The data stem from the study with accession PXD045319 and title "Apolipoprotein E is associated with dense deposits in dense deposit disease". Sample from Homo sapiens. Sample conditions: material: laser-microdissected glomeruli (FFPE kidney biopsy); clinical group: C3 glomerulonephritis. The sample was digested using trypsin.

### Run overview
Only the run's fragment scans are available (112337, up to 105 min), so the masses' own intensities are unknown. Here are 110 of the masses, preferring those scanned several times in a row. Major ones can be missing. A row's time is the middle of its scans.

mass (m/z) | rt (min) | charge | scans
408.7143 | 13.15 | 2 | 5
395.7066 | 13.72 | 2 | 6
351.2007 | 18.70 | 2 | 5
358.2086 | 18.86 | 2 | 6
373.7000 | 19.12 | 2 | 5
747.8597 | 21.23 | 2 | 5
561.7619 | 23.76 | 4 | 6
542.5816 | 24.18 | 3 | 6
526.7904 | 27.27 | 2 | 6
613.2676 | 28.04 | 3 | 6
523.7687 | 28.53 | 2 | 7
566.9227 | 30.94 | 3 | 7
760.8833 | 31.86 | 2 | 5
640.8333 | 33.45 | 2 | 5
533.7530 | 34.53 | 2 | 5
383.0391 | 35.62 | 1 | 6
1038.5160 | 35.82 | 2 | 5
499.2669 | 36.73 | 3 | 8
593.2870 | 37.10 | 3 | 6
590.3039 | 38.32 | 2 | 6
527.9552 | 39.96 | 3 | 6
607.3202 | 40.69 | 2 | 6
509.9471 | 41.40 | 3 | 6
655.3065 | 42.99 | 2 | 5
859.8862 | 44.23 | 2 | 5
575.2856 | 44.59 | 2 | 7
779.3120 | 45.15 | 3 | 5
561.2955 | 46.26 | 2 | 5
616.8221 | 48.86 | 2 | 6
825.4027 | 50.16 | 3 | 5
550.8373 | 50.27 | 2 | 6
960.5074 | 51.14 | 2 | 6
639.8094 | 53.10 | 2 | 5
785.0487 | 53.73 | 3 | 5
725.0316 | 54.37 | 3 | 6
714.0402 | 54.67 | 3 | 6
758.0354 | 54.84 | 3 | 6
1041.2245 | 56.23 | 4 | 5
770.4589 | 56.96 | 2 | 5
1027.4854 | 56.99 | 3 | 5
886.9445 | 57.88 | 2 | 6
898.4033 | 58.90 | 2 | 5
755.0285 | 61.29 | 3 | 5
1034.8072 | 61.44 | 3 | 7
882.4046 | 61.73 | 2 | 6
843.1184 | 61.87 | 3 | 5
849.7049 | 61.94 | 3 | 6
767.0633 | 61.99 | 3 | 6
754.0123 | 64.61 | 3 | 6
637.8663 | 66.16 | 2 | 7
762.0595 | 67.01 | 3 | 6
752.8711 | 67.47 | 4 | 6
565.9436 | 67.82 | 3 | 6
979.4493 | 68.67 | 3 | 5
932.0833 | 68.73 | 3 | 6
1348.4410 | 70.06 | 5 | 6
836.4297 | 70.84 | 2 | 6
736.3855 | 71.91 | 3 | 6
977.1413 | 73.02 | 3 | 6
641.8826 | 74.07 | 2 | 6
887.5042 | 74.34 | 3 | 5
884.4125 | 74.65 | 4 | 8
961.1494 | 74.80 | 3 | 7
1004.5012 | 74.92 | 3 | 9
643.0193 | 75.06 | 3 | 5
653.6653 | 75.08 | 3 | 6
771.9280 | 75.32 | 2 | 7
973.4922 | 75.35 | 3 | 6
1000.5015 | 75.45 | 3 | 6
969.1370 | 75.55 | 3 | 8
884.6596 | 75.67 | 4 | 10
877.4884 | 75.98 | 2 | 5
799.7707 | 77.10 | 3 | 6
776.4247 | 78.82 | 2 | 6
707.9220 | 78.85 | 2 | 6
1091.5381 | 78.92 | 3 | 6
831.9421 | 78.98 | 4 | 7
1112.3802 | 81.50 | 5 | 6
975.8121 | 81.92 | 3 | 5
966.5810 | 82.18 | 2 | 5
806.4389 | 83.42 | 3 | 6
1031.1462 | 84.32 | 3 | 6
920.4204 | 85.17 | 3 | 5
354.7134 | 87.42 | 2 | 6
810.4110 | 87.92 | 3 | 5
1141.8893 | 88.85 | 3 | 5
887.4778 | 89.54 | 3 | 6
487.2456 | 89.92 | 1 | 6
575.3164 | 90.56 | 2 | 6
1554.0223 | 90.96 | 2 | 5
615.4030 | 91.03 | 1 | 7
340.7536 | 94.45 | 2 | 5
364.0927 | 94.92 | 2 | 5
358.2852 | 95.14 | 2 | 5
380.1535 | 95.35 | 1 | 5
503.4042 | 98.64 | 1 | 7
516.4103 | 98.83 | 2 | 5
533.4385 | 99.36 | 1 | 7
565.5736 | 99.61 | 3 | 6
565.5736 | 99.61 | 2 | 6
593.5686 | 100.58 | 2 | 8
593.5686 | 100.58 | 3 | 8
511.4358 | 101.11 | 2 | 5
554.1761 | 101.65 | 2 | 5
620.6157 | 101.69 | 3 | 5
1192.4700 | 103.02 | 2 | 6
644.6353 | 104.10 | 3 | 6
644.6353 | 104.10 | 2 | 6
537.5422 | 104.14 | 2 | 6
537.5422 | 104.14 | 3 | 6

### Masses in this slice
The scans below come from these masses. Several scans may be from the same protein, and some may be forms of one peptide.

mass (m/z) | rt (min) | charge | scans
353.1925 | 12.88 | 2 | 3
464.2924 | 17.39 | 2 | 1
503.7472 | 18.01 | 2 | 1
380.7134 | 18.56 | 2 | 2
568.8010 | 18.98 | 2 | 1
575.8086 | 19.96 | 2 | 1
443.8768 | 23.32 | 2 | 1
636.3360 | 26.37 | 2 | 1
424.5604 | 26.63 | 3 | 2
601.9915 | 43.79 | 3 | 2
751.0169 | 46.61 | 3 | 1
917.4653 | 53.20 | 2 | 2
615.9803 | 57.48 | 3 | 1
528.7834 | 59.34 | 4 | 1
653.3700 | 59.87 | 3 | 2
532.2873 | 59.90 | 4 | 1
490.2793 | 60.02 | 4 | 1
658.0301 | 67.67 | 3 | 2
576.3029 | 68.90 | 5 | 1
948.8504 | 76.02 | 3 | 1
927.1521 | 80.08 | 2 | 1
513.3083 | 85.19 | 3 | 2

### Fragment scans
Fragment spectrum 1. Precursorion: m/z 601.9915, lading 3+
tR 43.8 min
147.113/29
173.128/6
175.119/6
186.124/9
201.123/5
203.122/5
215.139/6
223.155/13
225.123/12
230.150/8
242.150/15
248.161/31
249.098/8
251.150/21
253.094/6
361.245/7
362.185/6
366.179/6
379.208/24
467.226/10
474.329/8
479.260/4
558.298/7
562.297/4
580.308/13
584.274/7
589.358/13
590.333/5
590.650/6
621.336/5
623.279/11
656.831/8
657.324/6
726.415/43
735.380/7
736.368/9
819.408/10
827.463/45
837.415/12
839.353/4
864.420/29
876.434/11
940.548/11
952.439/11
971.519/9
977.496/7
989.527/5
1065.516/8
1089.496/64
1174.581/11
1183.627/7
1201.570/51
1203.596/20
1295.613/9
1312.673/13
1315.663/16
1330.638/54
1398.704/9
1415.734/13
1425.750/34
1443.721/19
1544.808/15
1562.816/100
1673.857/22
Peptide: LQHLENELTHDIITK - high, 99%
From: Alpha-1-antitrypsin (SERPINA1, P01009)
Peak annotations:
| m/z | ion |
|---|---|
| 147.113 | y1 |
| 215.139 | internal LT |
| 223.155 | internal HL-CO |
| 225.123 | b2-NH3 |
| 230.150 | y2-H2O |
| 242.150 | b2 |
| 248.161 | y2 |
| 251.150 | internal HL |
| 253.094 | internal HD |
| 361.245 | y3 |
| 362.185 | b3-NH3 |
| 366.179 | internal HDI |
| 379.208 | b3 |
| 467.226 | internal LTHD |
| 474.329 | y4 |
| 479.260 | internal HDII |
| 589.358 | y5 |
| 621.336 | b5 |
| 726.415 | y6 |
| 735.380 | b6 |
| 827.463 | y7 |
| 864.420 | b7 |
| 940.548 | y8 |
| 977.496 | b8 |
| 1183.627 | y10 |
| 1312.673 | y11 |
| 1330.638 | b11 |
| 1415.734 | a12 |
| 1425.750 | y12 |
| 1443.721 | b12 |
| 1544.808 | y13-H2O |
| 1562.816 | y13 |
| 1673.857 | y14-NH3 |

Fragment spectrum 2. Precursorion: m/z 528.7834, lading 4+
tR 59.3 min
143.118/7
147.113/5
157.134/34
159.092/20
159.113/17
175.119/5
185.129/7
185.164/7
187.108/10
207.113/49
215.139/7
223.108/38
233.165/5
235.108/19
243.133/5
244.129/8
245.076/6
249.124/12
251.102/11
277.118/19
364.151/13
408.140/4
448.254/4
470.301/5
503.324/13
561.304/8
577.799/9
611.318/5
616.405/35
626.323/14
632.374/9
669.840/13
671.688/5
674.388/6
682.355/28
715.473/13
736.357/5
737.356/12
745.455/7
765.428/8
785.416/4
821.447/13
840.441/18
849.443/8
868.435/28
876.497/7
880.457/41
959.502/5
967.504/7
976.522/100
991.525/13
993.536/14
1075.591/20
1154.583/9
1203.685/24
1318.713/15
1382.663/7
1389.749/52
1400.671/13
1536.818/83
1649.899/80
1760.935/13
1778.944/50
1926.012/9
Peptide: VSFELFADKVPK[+14.0157]TAENFR - fairly high, 85%
From: Peptidyl-prolyl cis-trans isomerase A (PPIA, P62937)
Peak annotations:
| m/z | ion |
|---|---|
| 159.113 | a2 |
| 175.119 | y1 |
| 187.108 | b2 |
| 207.113 | internal SF-CO |
| 215.139 | internal EL-CO |
| 235.108 | internal SF |
| 243.133 | internal EL |
| 244.129 | internal DK |
| 249.124 | internal FE-CO |
| 277.118 | internal FE |
| 364.151 | internal SFE |
| 671.688 | y17^3 |
| 737.356 | y6 |
| 765.428 | b14-H2O^2 |
| 959.502 | y8-NH3 |
| 976.522 | y8 |
| 1075.591 | y9 |
| 1203.685 | y10 |
| 1318.713 | y11 |
| 1389.749 | y12 |
| 1536.818 | y13 |
| 1649.899 | y14 |
| 1760.935 | y15-H2O |
| 1778.944 | y15 |
| 1926.012 | y16 |

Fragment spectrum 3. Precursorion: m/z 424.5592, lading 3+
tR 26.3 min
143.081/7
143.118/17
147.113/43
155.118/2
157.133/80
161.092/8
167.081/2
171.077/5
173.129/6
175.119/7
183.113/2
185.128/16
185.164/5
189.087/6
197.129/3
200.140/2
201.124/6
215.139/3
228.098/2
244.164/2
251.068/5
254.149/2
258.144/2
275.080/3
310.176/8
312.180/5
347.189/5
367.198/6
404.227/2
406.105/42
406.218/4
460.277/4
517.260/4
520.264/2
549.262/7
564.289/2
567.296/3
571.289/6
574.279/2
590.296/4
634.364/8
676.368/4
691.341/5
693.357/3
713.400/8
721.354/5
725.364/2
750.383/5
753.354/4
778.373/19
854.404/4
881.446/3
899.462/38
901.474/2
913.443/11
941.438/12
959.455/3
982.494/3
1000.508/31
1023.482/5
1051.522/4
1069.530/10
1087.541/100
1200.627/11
Peptide: ALSTGEK[+14.0157]GFGYK - fairly high, 90%
From: Peptidyl-prolyl cis-trans isomerase A (PPIA, P62937)
Peak annotations:
| m/z | ion |
|---|---|
| 147.113 | y1 |
| 157.133 | a2 |
| 161.092 | internal ST-CO |
| 171.077 | internal ST-H2O |
| 173.129 | internal LS-CO |
| 183.113 | internal LS-H2O |
| 185.128 | b2 |
| 189.087 | internal ST |
| 200.140 | internal K[+14.0157]G |
| 201.124 | internal LS |
| 244.164 | a3 |
| 254.149 | b3-H2O |
| 310.176 | y2 |
| 367.198 | y3 |
| 404.227 | internal K[+14.0157]GFG |
| 571.289 | y5 |
| 713.400 | y6 |
| 881.446 | y8-H2O |
| 899.462 | y8 |
| 982.494 | y9-H2O |
| 1000.508 | y9 |
| 1069.530 | y10-H2O |
| 1087.541 | y10 |
| 1200.627 | y11 |

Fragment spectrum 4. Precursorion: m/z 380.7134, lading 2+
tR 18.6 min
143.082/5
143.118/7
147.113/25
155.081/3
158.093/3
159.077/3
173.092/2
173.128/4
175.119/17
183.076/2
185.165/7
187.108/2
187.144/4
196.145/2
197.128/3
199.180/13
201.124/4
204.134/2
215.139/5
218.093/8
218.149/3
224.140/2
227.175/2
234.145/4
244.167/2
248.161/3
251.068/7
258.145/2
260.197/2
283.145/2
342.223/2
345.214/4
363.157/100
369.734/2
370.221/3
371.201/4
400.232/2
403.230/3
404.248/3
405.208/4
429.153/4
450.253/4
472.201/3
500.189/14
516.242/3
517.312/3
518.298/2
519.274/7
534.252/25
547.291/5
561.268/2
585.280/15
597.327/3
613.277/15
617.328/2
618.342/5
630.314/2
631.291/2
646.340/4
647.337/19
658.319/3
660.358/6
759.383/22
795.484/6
Peptide: AAVDGLSK - fairly high, 90%
From: Aminoacyl tRNA synthase complex-interacting multifunctional protein 2 (AIMP2, Q13155)
Peak annotations:
| m/z | ion |
|---|---|
| 143.082 | b2 |
| 147.113 | y1 |
| 224.140 | b3-H2O |
| 234.145 | y2 |
| 404.248 | y4 |
| 519.274 | y5 |
| 618.342 | y6 |

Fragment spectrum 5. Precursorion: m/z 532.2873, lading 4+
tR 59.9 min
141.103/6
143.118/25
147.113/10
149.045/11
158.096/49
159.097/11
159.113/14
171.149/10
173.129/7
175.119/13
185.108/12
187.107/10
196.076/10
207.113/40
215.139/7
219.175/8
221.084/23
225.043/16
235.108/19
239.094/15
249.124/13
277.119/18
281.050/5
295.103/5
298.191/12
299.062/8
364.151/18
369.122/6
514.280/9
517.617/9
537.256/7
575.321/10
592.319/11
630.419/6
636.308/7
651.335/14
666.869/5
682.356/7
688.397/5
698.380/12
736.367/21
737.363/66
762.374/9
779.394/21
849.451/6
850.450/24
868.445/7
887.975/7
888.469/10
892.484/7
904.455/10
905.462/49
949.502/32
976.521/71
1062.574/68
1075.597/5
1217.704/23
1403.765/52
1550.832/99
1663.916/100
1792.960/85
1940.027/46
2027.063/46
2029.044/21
Relative to scan 2, the neutral mass is about 14.02 Da heavier. The peaks in common include that scan's b2, y1, y6, y8 and y9. Moved by the same mass: scan 2's y10 to 1217.704, y12 to 1403.765, y13 to 1550.832, y14 to 1663.916, y15 to 1792.960.
Peptide: VSFELFADK[+14.0157]VPK[+14.0157]TAENFR - fairly high, 85%
From: Peptidyl-prolyl cis-trans isomerase A (PPIA, P62937)
Peak annotations:
| m/z | ion |
|---|---|
| 159.113 | a2 |
| 175.119 | y1 |
| 187.107 | b2 |
| 207.113 | internal SF-CO |
| 235.108 | internal SF |
| 249.124 | internal FE-CO |
| 277.119 | internal FE |
| 364.151 | internal SFE |
| 517.617 | y13^3 |
| 636.308 | y5 |
| 666.869 | y11^2 |
| 737.363 | y6 |
| 887.975 | y15-H2O^2 |
| 888.469 | y15-NH3^2 |
| 976.521 | y8 |
| 1075.597 | y9 |
| 1217.704 | y10 |
| 1403.765 | y12 |
| 1550.832 | y13 |
| 1663.916 | y14 |
| 1792.960 | y15 |
| 1940.027 | y16 |
| 2027.063 | y17 |

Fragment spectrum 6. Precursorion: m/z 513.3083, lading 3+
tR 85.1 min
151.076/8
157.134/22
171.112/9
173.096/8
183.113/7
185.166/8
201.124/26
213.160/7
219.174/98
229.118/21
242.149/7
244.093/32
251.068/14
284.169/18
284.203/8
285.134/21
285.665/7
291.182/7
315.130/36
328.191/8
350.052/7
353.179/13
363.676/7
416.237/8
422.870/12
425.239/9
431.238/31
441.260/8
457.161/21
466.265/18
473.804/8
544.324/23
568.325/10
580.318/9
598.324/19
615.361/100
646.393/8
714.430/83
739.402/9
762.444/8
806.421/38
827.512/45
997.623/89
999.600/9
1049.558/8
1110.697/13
Peptide: LDQAIGLLVAIFHK - high, 99%
From: Protein S100-A6 (S100A6, P06703)
Peak annotations:
| m/z | ion |
|---|---|
| 171.112 | internal IG |
| 185.166 | internal LV-CO |
| 201.124 | a2 |
| 213.160 | internal LV |
| 229.118 | b2 |
| 242.149 | internal AIG |
| 244.093 | internal DQ |
| 284.169 | y2 |
| 285.134 | internal FH |
| 315.130 | internal DQA |
| 431.238 | y3 |
| 544.324 | y4 |
| 580.318 | b6-H2O |
| 598.324 | b6 |
| 615.361 | y5 |
| 714.430 | y6 |
| 827.512 | y7 |
| 997.623 | y9 |
| 1110.697 | y10 |

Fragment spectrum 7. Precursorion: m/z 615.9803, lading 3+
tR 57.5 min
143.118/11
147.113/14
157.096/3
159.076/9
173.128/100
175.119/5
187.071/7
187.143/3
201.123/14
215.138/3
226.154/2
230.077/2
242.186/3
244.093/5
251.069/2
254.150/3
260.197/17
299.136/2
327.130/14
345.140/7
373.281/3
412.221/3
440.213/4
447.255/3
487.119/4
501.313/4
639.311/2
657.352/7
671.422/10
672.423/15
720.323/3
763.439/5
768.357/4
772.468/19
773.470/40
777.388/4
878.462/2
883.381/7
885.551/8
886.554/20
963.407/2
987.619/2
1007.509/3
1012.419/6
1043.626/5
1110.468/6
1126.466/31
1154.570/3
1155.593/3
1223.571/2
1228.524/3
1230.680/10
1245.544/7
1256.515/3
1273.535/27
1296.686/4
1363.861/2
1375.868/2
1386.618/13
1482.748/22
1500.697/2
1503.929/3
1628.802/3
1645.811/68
Peptide: SIYGEK[+14.0157]FEDENFILK - fairly high, 85%
From: Peptidyl-prolyl cis-trans isomerase A (PPIA, P62937)
Peak annotations:
| m/z | ion |
|---|---|
| 147.113 | y1 |
| 159.076 | internal GE-CO |
| 173.128 | a2 |
| 187.071 | internal GE |
| 187.143 | y3^2 |
| 201.123 | b2 |
| 242.186 | y2-H2O |
| 244.093 | internal EN |
| 260.197 | y2 |
| 373.281 | y3 |
| 763.439 | y6 |
| 878.462 | y7 |
| 1007.509 | y8 |
| 1154.570 | y9 |
| 1296.686 | y10 |
| 1482.748 | y12 |
| 1645.811 | y13 |

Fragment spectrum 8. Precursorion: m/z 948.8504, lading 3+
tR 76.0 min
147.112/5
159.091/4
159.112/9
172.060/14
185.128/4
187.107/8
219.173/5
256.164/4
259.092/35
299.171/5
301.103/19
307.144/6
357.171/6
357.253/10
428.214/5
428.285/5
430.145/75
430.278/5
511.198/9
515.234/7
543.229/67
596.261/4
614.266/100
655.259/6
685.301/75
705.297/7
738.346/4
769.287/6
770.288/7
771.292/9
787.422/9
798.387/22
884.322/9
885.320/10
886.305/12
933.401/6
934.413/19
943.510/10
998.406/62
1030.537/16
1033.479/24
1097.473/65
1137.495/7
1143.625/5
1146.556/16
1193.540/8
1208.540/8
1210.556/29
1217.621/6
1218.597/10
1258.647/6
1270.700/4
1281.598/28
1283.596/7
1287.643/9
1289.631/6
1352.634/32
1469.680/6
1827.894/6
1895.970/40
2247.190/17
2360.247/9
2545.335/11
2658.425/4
Peptide: SVLGQLGITK[+14.0157]VFSNGADLSGVTEEAPLK - very low, 30%
From: Alpha-1-antitrypsin (SERPINA1, P01009), if the peptide is right
Peak annotations:
| m/z | ion |
|---|---|
| 147.112 | y1 |
| 159.112 | a2 |
| 187.107 | b2 |
| 357.253 | y3 |
| 428.285 | y4 |
| 787.422 | y7 |
| 943.510 | y9 |
| 1030.537 | y10 |
| 1143.625 | y11 |
| 1258.647 | y12 |
| 2247.190 | y22 |
| 2360.247 | y23 |
| 2545.335 | y25 |
| 2658.425 | y26 |

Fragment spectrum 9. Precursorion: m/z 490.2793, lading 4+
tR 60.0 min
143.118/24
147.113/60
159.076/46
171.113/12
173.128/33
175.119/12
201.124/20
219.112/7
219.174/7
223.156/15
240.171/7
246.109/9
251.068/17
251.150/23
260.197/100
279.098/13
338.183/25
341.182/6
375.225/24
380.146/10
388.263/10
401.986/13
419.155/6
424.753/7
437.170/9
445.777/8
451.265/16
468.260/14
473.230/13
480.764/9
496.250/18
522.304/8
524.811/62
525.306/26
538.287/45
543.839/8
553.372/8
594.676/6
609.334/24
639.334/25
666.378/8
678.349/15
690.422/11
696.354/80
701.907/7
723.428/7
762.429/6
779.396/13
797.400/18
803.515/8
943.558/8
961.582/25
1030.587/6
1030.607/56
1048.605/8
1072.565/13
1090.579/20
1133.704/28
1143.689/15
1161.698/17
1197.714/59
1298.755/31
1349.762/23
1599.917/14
Peptide: SASLHLPK[+14.0157]LSITGTYDLK - fairly high, 85%
From: Alpha-1-antitrypsin (SERPINA1, P01009)
Peak annotations:
| m/z | ion |
|---|---|
| 147.113 | y1 |
| 159.076 | b2 |
| 173.128 | internal SL-CO |
| 201.124 | internal SL |
| 223.156 | internal LH-CO |
| 240.171 | internal PK[+14.0157] |
| 246.109 | b3 |
| 251.150 | internal LH |
| 260.197 | y2 |
| 279.098 | internal YD |
| 338.183 | internal SLH |
| 341.182 | b4-H2O |
| 375.225 | y3 |
| 380.146 | internal TYD |
| 424.753 | b8^2 |
| 451.265 | internal SLHL |
| 468.260 | a5 |
| 496.250 | b5 |
| 524.811 | b10^2 |
| 538.287 | y4 |
| 553.372 | internal PK[+14.0157]LSI |
| 609.334 | b6 |
| 639.334 | y5 |
| 666.378 | y12-H2O^2 |
| 678.349 | y6-H2O |
| 696.354 | y6 |
| 701.907 | b14-H2O^2 |
| 779.396 | y7-H2O |
| 797.400 | y7 |
| 961.582 | b9 |
| 1030.607 | b10-H2O |
| 1048.605 | b10 |
| 1133.704 | a11 |
| 1143.689 | b11-H2O |
| 1161.698 | b11 |
| 1349.762 | y12 |
| 1599.917 | y14 |

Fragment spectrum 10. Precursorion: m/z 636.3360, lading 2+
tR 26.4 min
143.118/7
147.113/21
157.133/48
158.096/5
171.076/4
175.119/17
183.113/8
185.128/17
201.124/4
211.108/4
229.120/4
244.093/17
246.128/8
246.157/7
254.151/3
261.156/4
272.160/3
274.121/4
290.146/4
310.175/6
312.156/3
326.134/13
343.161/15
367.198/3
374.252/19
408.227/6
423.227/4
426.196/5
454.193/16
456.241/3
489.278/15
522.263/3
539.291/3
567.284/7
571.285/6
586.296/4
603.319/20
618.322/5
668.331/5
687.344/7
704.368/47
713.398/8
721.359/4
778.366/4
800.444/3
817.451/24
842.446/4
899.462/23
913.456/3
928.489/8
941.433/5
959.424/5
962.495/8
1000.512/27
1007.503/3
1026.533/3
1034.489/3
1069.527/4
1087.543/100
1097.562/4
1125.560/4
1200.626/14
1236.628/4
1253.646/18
Same neutral mass as scan 3, in a different charge state and at about the same time. Recurring here: that scan's y2, y3, y5, y6, y8, y9, y10 and y11.
Peptide: ALSTGEK[+14.0157]GFGYK - fairly high, 90%
From: Peptidyl-prolyl cis-trans isomerase A (PPIA, P62937)
Peak annotations:
| m/z | ion |
|---|---|
| 147.113 | y1 |
| 157.133 | a2 |
| 183.113 | internal LS-H2O |
| 185.128 | b2 |
| 201.124 | internal LS |
| 254.151 | b3-H2O |
| 272.160 | b3 |
| 310.175 | y2 |
| 367.198 | y3 |
| 571.285 | y5 |
| 713.398 | y6 |
| 842.446 | y7 |
| 899.462 | y8 |
| 962.495 | b10 |
| 1000.512 | y9 |
| 1069.527 | y10-H2O |
| 1087.543 | y10 |
| 1097.562 | a11 |
| 1125.560 | b11 |
| 1200.626 | y11 |

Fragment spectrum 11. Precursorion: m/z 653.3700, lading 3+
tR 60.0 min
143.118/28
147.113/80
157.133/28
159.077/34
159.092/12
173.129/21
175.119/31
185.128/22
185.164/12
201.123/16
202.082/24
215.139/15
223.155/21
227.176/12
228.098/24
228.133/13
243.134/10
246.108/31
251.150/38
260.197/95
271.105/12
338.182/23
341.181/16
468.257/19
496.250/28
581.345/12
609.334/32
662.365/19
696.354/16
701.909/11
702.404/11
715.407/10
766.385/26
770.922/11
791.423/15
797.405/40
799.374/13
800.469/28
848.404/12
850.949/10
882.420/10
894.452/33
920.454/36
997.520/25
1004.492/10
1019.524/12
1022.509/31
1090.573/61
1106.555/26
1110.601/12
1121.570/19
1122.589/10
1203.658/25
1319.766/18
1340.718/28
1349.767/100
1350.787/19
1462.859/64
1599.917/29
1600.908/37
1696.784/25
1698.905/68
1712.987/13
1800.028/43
The same neutral mass as scan 9, in a different charge state and at about the same time. Recurring here: that scan's b5, b6, y1, y2, y6, y7, y12 and y14.
Peptide: SASLHLPK[+14.0157]LSITGTYDLK - fairly high, 85%
From: Alpha-1-antitrypsin (SERPINA1, P01009)
Peak annotations:
| m/z | ion |
|---|---|
| 147.113 | y1 |
| 159.077 | b2 |
| 173.129 | internal SL-CO |
| 201.123 | internal SL |
| 215.139 | internal IT |
| 223.155 | internal LH-CO |
| 228.098 | b3-H2O |
| 246.108 | b3 |
| 251.150 | internal LH |
| 260.197 | y2 |
| 338.182 | internal SLH |
| 341.181 | b4-H2O |
| 468.257 | a5 |
| 496.250 | b5 |
| 581.345 | a6 |
| 609.334 | b6 |
| 696.354 | y6 |
| 701.909 | b14-H2O^2 |
| 702.404 | b14-NH3^2 |
| 797.405 | y7 |
| 997.520 | y9 |
| 1110.601 | y10 |
| 1319.766 | b13 |
| 1349.767 | y12 |
| 1462.859 | y13 |
| 1599.917 | y14 |
| 1600.908 | y14 13C |
| 1698.905 | b16 |
| 1712.987 | y15 |
| 1800.028 | y16 |

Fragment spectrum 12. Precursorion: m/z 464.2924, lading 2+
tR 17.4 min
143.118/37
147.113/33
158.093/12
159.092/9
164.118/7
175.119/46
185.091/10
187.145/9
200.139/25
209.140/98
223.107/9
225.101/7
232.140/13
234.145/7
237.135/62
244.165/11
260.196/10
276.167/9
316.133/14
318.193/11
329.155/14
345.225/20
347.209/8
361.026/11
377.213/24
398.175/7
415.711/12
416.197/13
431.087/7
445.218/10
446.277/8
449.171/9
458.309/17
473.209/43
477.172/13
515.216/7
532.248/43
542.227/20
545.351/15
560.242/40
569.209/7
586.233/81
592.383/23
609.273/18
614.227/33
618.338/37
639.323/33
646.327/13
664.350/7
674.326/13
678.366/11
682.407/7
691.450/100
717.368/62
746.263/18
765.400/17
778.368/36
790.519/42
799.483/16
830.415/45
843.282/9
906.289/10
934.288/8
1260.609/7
Peptide: HVVFGK[+14.0157]VK - medium, 80% / HVVFGKVK[+14.0157] - very low, 5%
From: Peptidyl-prolyl cis-trans isomerase A (PPIA, P62937)
Peak annotations for the leading candidate:
| m/z | ion |
|---|---|
| 147.113 | y1 |
| 209.140 | a2 |
| 237.135 | b2 |
| 318.193 | b3-H2O |
| 347.209 | internal FGK[+14.0157] |
| 446.277 | internal VFGK[+14.0157] |
| 592.383 | y5 |
| 682.407 | b6 |
| 691.450 | y6 |
| 790.519 | y7 |

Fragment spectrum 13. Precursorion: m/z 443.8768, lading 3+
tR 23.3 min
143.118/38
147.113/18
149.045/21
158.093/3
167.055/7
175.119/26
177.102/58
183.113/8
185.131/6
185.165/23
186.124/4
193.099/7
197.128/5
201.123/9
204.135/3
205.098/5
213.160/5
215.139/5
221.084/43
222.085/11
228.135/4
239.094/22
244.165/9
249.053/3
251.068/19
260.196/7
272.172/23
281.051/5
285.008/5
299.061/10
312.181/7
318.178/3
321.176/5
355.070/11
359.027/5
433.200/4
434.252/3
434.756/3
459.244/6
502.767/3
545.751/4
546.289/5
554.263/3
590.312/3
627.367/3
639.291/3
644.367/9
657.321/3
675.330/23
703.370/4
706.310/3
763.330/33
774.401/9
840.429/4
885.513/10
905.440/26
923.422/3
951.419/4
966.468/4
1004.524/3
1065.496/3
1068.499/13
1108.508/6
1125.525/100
Peptide: GFGYK[+14.0157]GSC[+57.0215]FHR - fairly high, 90%
From: Peptidyl-prolyl cis-trans isomerase A (PPIA, P62937)
Peak annotations:
| m/z | ion |
|---|---|
| 158.093 | y1-NH3 |
| 175.119 | y1 |
| 177.102 | a2 |
| 205.098 | b2 |
| 312.181 | y2 |
| 459.244 | y3 |
| 554.263 | y9-H2O^2 |
| 706.310 | y5 |
| 763.330 | y6 |
| 905.440 | y7 |
| 1068.499 | y8 |
| 1108.508 | y9-NH3 |
| 1125.525 | y9 |

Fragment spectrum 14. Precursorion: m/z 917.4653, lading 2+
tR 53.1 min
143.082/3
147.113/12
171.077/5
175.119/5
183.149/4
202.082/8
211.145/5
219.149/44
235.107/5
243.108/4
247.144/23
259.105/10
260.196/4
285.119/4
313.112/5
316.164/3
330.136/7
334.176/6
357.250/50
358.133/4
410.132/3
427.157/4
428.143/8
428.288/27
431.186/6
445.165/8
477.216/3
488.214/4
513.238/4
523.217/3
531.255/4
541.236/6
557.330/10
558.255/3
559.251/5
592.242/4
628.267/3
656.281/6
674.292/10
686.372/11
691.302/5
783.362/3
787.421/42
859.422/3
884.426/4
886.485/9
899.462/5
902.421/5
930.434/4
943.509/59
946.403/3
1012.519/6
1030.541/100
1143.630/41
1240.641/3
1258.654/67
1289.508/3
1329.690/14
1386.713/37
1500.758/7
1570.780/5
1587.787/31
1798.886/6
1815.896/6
Peptide: VFSNGADLSGVTEEAPLK - high, 99%
From: Alpha-1-antitrypsin (SERPINA1, P01009)
Peak annotations:
| m/z | ion |
|---|---|
| 147.113 | y1 |
| 183.149 | internal PL-CO |
| 202.082 | internal SN |
| 211.145 | internal PL |
| 219.149 | a2 |
| 235.107 | internal FS |
| 243.108 | internal NGA |
| 247.144 | b2 |
| 259.105 | internal SNG |
| 260.196 | y2 |
| 316.164 | b3-H2O |
| 334.176 | b3 |
| 357.250 | y3 |
| 358.133 | internal NGAD |
| 428.288 | y4 |
| 488.214 | b5-NH3 |
| 557.330 | y5 |
| 559.251 | b6-NH3 |
| 686.372 | y6 |
| 691.302 | b7 |
| 787.421 | y7 |
| 859.422 | y17-NH3^2 |
| 886.485 | y8 |
| 930.434 | b10-H2O |
| 943.509 | y9 |
| 1030.541 | y10 |
| 1143.630 | y11 |
| 1240.641 | y12-H2O |
| 1258.654 | y12 |
| 1329.690 | y13 |
| 1386.713 | y14 |
| 1500.758 | y15 |
| 1587.787 | y16 |

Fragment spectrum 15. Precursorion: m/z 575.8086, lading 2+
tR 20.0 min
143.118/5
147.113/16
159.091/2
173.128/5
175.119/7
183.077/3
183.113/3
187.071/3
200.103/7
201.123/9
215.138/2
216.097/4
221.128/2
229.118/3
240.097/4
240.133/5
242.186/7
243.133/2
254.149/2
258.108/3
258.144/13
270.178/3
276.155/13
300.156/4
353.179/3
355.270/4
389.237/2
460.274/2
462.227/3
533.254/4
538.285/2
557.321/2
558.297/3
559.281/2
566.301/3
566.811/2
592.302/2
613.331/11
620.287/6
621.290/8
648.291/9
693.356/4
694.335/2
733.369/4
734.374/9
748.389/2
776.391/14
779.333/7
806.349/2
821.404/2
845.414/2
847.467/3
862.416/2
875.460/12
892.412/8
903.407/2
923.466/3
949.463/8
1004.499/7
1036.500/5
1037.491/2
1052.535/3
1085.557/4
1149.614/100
Peptide: K[+14.0157]QINDYVEK - fairly high, 90%
From: Alpha-1-antitrypsin (SERPINA1, P01009)
Peak annotations:
| m/z | ion |
|---|---|
| 147.113 | y1 |
| 254.149 | b2-NH3 |
| 258.144 | y2-H2O |
| 276.155 | y2 |
| 538.285 | y4 |
| 613.331 | b5 |
| 776.391 | b6 |
| 847.467 | a7 |
| 875.460 | b7 |
| 1004.499 | b8 |

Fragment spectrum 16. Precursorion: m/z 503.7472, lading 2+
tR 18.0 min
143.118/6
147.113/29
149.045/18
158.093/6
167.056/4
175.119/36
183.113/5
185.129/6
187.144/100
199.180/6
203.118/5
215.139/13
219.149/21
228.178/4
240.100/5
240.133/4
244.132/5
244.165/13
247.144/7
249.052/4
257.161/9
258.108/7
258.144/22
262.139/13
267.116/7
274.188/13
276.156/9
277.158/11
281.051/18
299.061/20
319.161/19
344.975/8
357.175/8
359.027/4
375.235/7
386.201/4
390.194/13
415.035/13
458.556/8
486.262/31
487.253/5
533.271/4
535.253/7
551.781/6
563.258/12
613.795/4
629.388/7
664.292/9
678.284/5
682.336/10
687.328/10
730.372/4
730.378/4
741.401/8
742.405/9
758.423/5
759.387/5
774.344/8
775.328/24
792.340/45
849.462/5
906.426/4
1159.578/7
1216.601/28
Peptide: TIGNTPM[+15.9949]EK - high, 99%
From: Photoreceptor-specific nuclear receptor (NR2E3, Q9Y5X4)
Peak annotations:
| m/z | ion |
|---|---|
| 147.113 | y1 |
| 187.144 | a2 |
| 215.139 | b2 |
| 244.165 | a3 |
| 258.144 | y2-H2O |
| 276.156 | y2 |
| 386.201 | b4 |
| 487.253 | b5 |
| 774.344 | y7-H2O |
| 775.328 | y7-NH3 |

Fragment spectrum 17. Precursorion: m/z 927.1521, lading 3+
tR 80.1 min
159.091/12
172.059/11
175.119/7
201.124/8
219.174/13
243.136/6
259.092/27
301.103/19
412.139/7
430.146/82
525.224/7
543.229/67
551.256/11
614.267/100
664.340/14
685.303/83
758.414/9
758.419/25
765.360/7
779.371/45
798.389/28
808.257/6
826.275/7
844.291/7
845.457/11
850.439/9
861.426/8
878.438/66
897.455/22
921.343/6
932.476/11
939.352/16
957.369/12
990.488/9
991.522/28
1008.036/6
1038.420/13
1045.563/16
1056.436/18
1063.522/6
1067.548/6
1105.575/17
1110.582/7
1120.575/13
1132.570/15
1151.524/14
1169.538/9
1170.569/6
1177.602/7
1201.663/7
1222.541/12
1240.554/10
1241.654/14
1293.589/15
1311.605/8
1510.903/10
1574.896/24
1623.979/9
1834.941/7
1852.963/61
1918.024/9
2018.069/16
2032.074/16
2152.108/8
Peptide: no reliable match

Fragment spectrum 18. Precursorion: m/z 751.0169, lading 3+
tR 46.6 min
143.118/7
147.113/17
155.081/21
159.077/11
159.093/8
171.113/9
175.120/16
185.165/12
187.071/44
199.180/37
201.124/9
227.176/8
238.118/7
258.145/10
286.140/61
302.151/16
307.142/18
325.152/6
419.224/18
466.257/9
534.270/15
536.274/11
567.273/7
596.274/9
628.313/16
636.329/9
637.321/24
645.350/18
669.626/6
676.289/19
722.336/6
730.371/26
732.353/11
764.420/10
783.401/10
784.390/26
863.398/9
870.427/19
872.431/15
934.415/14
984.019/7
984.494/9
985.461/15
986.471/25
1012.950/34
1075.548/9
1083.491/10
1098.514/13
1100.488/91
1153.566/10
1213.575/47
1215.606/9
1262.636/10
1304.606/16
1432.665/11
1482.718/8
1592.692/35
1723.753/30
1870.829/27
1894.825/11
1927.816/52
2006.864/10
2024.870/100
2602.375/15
Peptide: IIPGFMC[+57.0215]QGGDFTRHN[+0.9840]GTGGK - fairly high, 90%
From: Peptidyl-prolyl cis-trans isomerase A (PPIA, P62937)
Peak annotations:
| m/z | ion |
|---|---|
| 147.113 | y1 |
| 199.180 | a2 |
| 227.176 | b2 |
| 302.151 | internal PGF |
| 419.224 | y5 |
| 986.471 | b9-H2O |
| 1012.950 | y19^2 |
| 1075.548 | y10 |
| 1304.606 | y13 |
| 1432.665 | y14 |
| 1592.692 | y15 |
| 1723.753 | y16 |
| 1870.829 | y17 |
| 1927.816 | y18 |
| 2006.864 | y19-H2O |
| 2024.870 | y19 |

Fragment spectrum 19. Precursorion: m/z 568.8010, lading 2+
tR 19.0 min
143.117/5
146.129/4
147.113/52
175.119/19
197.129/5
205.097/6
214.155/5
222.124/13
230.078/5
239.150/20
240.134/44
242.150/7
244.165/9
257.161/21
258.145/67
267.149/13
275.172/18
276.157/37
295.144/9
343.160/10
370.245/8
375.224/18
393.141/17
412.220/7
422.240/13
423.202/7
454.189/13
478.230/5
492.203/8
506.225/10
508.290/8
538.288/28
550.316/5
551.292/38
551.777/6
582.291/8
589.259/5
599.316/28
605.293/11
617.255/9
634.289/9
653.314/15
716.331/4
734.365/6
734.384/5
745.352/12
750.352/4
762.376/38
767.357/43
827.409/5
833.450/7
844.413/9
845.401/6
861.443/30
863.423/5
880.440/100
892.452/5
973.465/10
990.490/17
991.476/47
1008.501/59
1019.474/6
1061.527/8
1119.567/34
Compared with scan 15, this peptide measures about 14.02 Da lighter. The peaks in common include that scan's y1, y2 and y4. Moved by the same mass: scan 15's b5 to 599.316, b6 to 762.376, b7 to 861.443, b8 to 990.490.
Peptide: KQINDYVEK - high, 99%
From: Alpha-1-antitrypsin (SERPINA1, P01009)
Peak annotations:
| m/z | ion |
|---|---|
| 147.113 | y1 |
| 214.155 | internal QI-CO |
| 230.078 | internal ND |
| 239.150 | b2-H2O |
| 240.134 | b2-NH3 |
| 242.150 | internal QI |
| 257.161 | b2 |
| 258.145 | y2-H2O |
| 276.157 | y2 |
| 343.160 | internal IND |
| 370.245 | b3 |
| 375.224 | y3 |
| 393.141 | internal NDY |
| 506.225 | internal INDY |
| 538.288 | y4 |
| 582.291 | b5-NH3 |
| 599.316 | b5 |
| 653.314 | y5 |
| 734.384 | a6 |
| 745.352 | b6-NH3 |
| 762.376 | b6 |
| 767.357 | y6 |
| 833.450 | a7 |
| 844.413 | b7-NH3 |
| 861.443 | b7 |
| 880.440 | y7 |
| 973.465 | b8-NH3 |
| 990.490 | b8 |
| 991.476 | y8-NH3 |
| 1008.501 | y8 |

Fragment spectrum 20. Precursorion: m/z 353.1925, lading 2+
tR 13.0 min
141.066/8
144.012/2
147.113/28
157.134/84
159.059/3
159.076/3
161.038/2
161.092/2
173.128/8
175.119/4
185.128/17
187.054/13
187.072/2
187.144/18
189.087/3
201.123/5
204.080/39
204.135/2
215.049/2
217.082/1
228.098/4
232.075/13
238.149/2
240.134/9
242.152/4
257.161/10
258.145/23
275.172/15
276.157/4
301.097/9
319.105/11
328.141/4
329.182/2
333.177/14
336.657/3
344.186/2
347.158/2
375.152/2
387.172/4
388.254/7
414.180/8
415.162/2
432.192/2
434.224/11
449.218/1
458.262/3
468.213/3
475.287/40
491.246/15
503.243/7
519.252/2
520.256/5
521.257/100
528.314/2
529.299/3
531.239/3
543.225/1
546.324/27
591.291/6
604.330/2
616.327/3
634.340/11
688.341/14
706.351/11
Against scan 3, the neutral mass is about 566.29 Da lighter. The peaks in common include scan 3's b2 and y1. Moved by the same mass: scan 3's y8 to 333.177 (y3 here), y9 to 434.224 (y4 here), y10 to 521.257 (y5 here), y11 to 634.340 (y6 here).
Peptide: ALSTGEK - high, 99%
From: Peptidyl-prolyl cis-trans isomerase A (PPIA, P62937) (or a close relative)
Peak annotations:
| m/z | ion |
|---|---|
| 141.066 | internal TG-H2O |
| 147.113 | y1 |
| 157.134 | a2 |
| 159.076 | internal TG |
| 161.092 | internal ST-CO |
| 173.128 | internal LS-CO |
| 185.128 | b2 |
| 187.072 | internal GE |
| 189.087 | internal ST |
| 201.123 | internal LS |
| 258.145 | y2-H2O |
| 276.157 | y2 |
| 333.177 | y3 |
| 344.186 | precursor-H2O^2 |
| 375.152 | internal STGE |
| 434.224 | y4 |
| 503.243 | y5-H2O |
| 521.257 | y5 |
| 616.327 | y6-H2O |
| 634.340 | y6 |

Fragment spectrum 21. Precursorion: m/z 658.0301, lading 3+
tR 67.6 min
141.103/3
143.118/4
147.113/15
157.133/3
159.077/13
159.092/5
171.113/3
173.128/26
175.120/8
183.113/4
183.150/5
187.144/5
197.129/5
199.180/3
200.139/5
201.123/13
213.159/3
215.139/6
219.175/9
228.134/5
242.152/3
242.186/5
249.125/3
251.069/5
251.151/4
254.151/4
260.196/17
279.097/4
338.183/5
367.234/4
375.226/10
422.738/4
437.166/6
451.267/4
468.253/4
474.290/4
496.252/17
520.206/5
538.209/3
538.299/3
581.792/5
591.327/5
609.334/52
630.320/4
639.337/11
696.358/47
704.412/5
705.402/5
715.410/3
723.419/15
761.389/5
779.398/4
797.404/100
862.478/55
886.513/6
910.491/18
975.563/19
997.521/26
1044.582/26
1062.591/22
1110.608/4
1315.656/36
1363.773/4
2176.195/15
Compared with scan 11, the neutral mass is about 13.98 Da heavier. The peaks in common include that scan's b5, b6, y1, y2, y6, y7, y9 and y10.
Peptide: SASLHLPK[+27.9949]LSITGTYDLK - fairly high, 90%
From: Alpha-1-antitrypsin (SERPINA1, P01009)
Peak annotations:
| m/z | ion |
|---|---|
| 147.113 | y1 |
| 159.077 | b2 |
| 173.128 | internal SL-CO |
| 183.113 | internal SL-H2O |
| 187.144 | internal IT-CO |
| 197.129 | internal IT-H2O |
| 201.123 | internal SL |
| 215.139 | internal IT |
| 242.186 | y2-H2O |
| 251.151 | internal LH |
| 254.151 | internal PK[+27.9949] |
| 260.196 | y2 |
| 279.097 | internal YD |
| 338.183 | internal SLH |
| 367.234 | internal LPK[+27.9949] |
| 375.226 | y3 |
| 422.738 | b8-H2O^2 |
| 437.166 | internal GTYD |
| 451.267 | internal SLHL |
| 496.252 | b5 |
| 591.327 | b6-H2O |
| 609.334 | b6 |
| 639.337 | y5 |
| 696.358 | y6 |
| 779.398 | y7-H2O |
| 797.404 | y7 |
| 862.478 | b8 |
| 910.491 | y8 |
| 975.563 | b9 |
| 997.521 | y9 |
| 1044.582 | b10-H2O |
| 1062.591 | b10 |
| 1110.608 | y10 |

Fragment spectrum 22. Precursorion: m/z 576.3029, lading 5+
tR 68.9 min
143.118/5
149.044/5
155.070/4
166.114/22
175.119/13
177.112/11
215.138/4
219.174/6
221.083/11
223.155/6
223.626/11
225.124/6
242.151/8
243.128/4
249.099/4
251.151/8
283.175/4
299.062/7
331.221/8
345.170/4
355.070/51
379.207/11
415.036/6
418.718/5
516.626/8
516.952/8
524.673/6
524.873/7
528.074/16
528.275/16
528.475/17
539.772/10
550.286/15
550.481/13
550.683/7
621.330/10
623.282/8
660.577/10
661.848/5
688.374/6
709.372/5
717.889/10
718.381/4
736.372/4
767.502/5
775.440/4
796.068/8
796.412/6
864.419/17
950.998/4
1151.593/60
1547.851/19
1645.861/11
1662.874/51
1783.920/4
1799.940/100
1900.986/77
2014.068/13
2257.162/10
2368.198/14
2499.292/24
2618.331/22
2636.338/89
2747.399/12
Compared with scan 1, the neutral mass is about 1073.53 Da heavier. Shared peaks include that scan's b2, b3, b5 and b7. Shifted by that mass: scan 1's y4 to 1547.851 (y12 here), y5 to 1662.874 (y13 here), y7 to 1900.986 (y15 here), y8 to 2014.068 (y16 here), y10 to 2257.162 (y18 here).
Peptide: LQHLENELTHDIITK[+14.0157]FLENEDRR - medium, 80%
From: Alpha-1-antitrypsin (SERPINA1, P01009), if the peptide is right
Peak annotations:
| m/z | ion |
|---|---|
| 166.114 | y2^2 |
| 175.119 | y1 |
| 215.138 | internal LT |
| 223.155 | internal HL-CO |
| 223.626 | y3^2 |
| 225.124 | b2-NH3 |
| 242.151 | b2 |
| 251.151 | internal HL |
| 331.221 | y2 |
| 345.170 | y5^2 |
| 379.207 | b3 |
| 516.626 | y12^3 |
| 528.074 | y21^5 |
| 528.275 | y21^5 13C |
| 528.475 | y21^5 13C2 |
| 539.772 | b9^2 |
| 621.330 | b5 |
| 709.372 | y11-NH3^2 |
| 717.889 | y11^2 |
| 796.068 | y19^3 |
| 864.419 | b7 |
| 950.998 | y15^2 |
| 1547.851 | y12 |
| 1645.861 | y13-NH3 |
| 1662.874 | y13 |
| 1799.940 | b15 |
| 1900.986 | y15 |
| 2014.068 | y16 |
| 2257.162 | y18 |
| 2368.198 | y19-H2O |
| 2499.292 | y20 |
| 2618.331 | y21-H2O |
| 2636.338 | y21 |
| 2747.399 | y22-NH3 |

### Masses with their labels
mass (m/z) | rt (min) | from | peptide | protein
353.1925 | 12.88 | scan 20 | ALSTGEK | PPIA (or a close relative)
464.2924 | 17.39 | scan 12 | HVVFGK[+14.0157]VK (site uncertain) | PPIA
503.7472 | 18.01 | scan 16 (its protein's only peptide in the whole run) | TIGNTPM[+15.9949]EK | NR2E3 (rests on one peptide)
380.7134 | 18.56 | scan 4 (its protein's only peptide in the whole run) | AAVDGLSK | AIMP2 (rests on one peptide)
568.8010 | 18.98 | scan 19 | KQINDYVEK | SERPINA1
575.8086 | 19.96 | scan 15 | K[+14.0157]QINDYVEK | SERPINA1
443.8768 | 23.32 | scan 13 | GFGYK[+14.0157]GSC[+57.0215]FHR | PPIA
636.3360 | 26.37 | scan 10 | ALSTGEK[+14.0157]GFGYK | PPIA
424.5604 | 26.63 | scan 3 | ALSTGEK[+14.0157]GFGYK | PPIA
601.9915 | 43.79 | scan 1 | LQHLENELTHDIITK | SERPINA1
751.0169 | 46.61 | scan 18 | IIPGFMC[+57.0215]QGGDFTRHN[+0.9840]GTGGK | PPIA
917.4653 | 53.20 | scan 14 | VFSNGADLSGVTEEAPLK | SERPINA1
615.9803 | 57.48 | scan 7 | SIYGEK[+14.0157]FEDENFILK | PPIA
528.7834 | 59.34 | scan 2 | VSFELFADKVPK[+14.0157]TAENFR | PPIA
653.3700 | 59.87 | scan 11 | SASLHLPK[+14.0157]LSITGTYDLK | SERPINA1
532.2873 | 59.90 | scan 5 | VSFELFADK[+14.0157]VPK[+14.0157]TAENFR | PPIA
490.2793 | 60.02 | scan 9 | SASLHLPK[+14.0157]LSITGTYDLK | SERPINA1
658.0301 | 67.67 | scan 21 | SASLHLPK[+27.9949]LSITGTYDLK | SERPINA1
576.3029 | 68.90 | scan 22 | LQHLENELTHDIITK[+14.0157]FLENEDRR (uncertain) | SERPINA1, if the peptide is right
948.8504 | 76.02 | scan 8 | SVLGQLGITK[+14.0157]VFSNGADLSGVTEEAPLK (only a guess) | SERPINA1, if the peptide is right
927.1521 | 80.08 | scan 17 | no label | -
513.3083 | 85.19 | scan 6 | LDQAIGLLVAIFHK | S100A6

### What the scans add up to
- Scans 1, 9, 11, 14, 15, 19 and 21: 4 peptides of Alpha-1-antitrypsin (SERPINA1, P01009). These scans cover residues 179-187, 284-298, 307-324 and 335-352 of its 418 residues. Scans 8 and 22 may belong here too.
- Scans 2, 3, 5, 7, 10, 12, 13, 18 and 20: 7 peptides of Peptidyl-prolyl cis-trans isomerase A (PPIA, P62937). These scans cover residues 20-91 and 126-133 of its 165 residues. 1 of the peptides could also come from a close relative.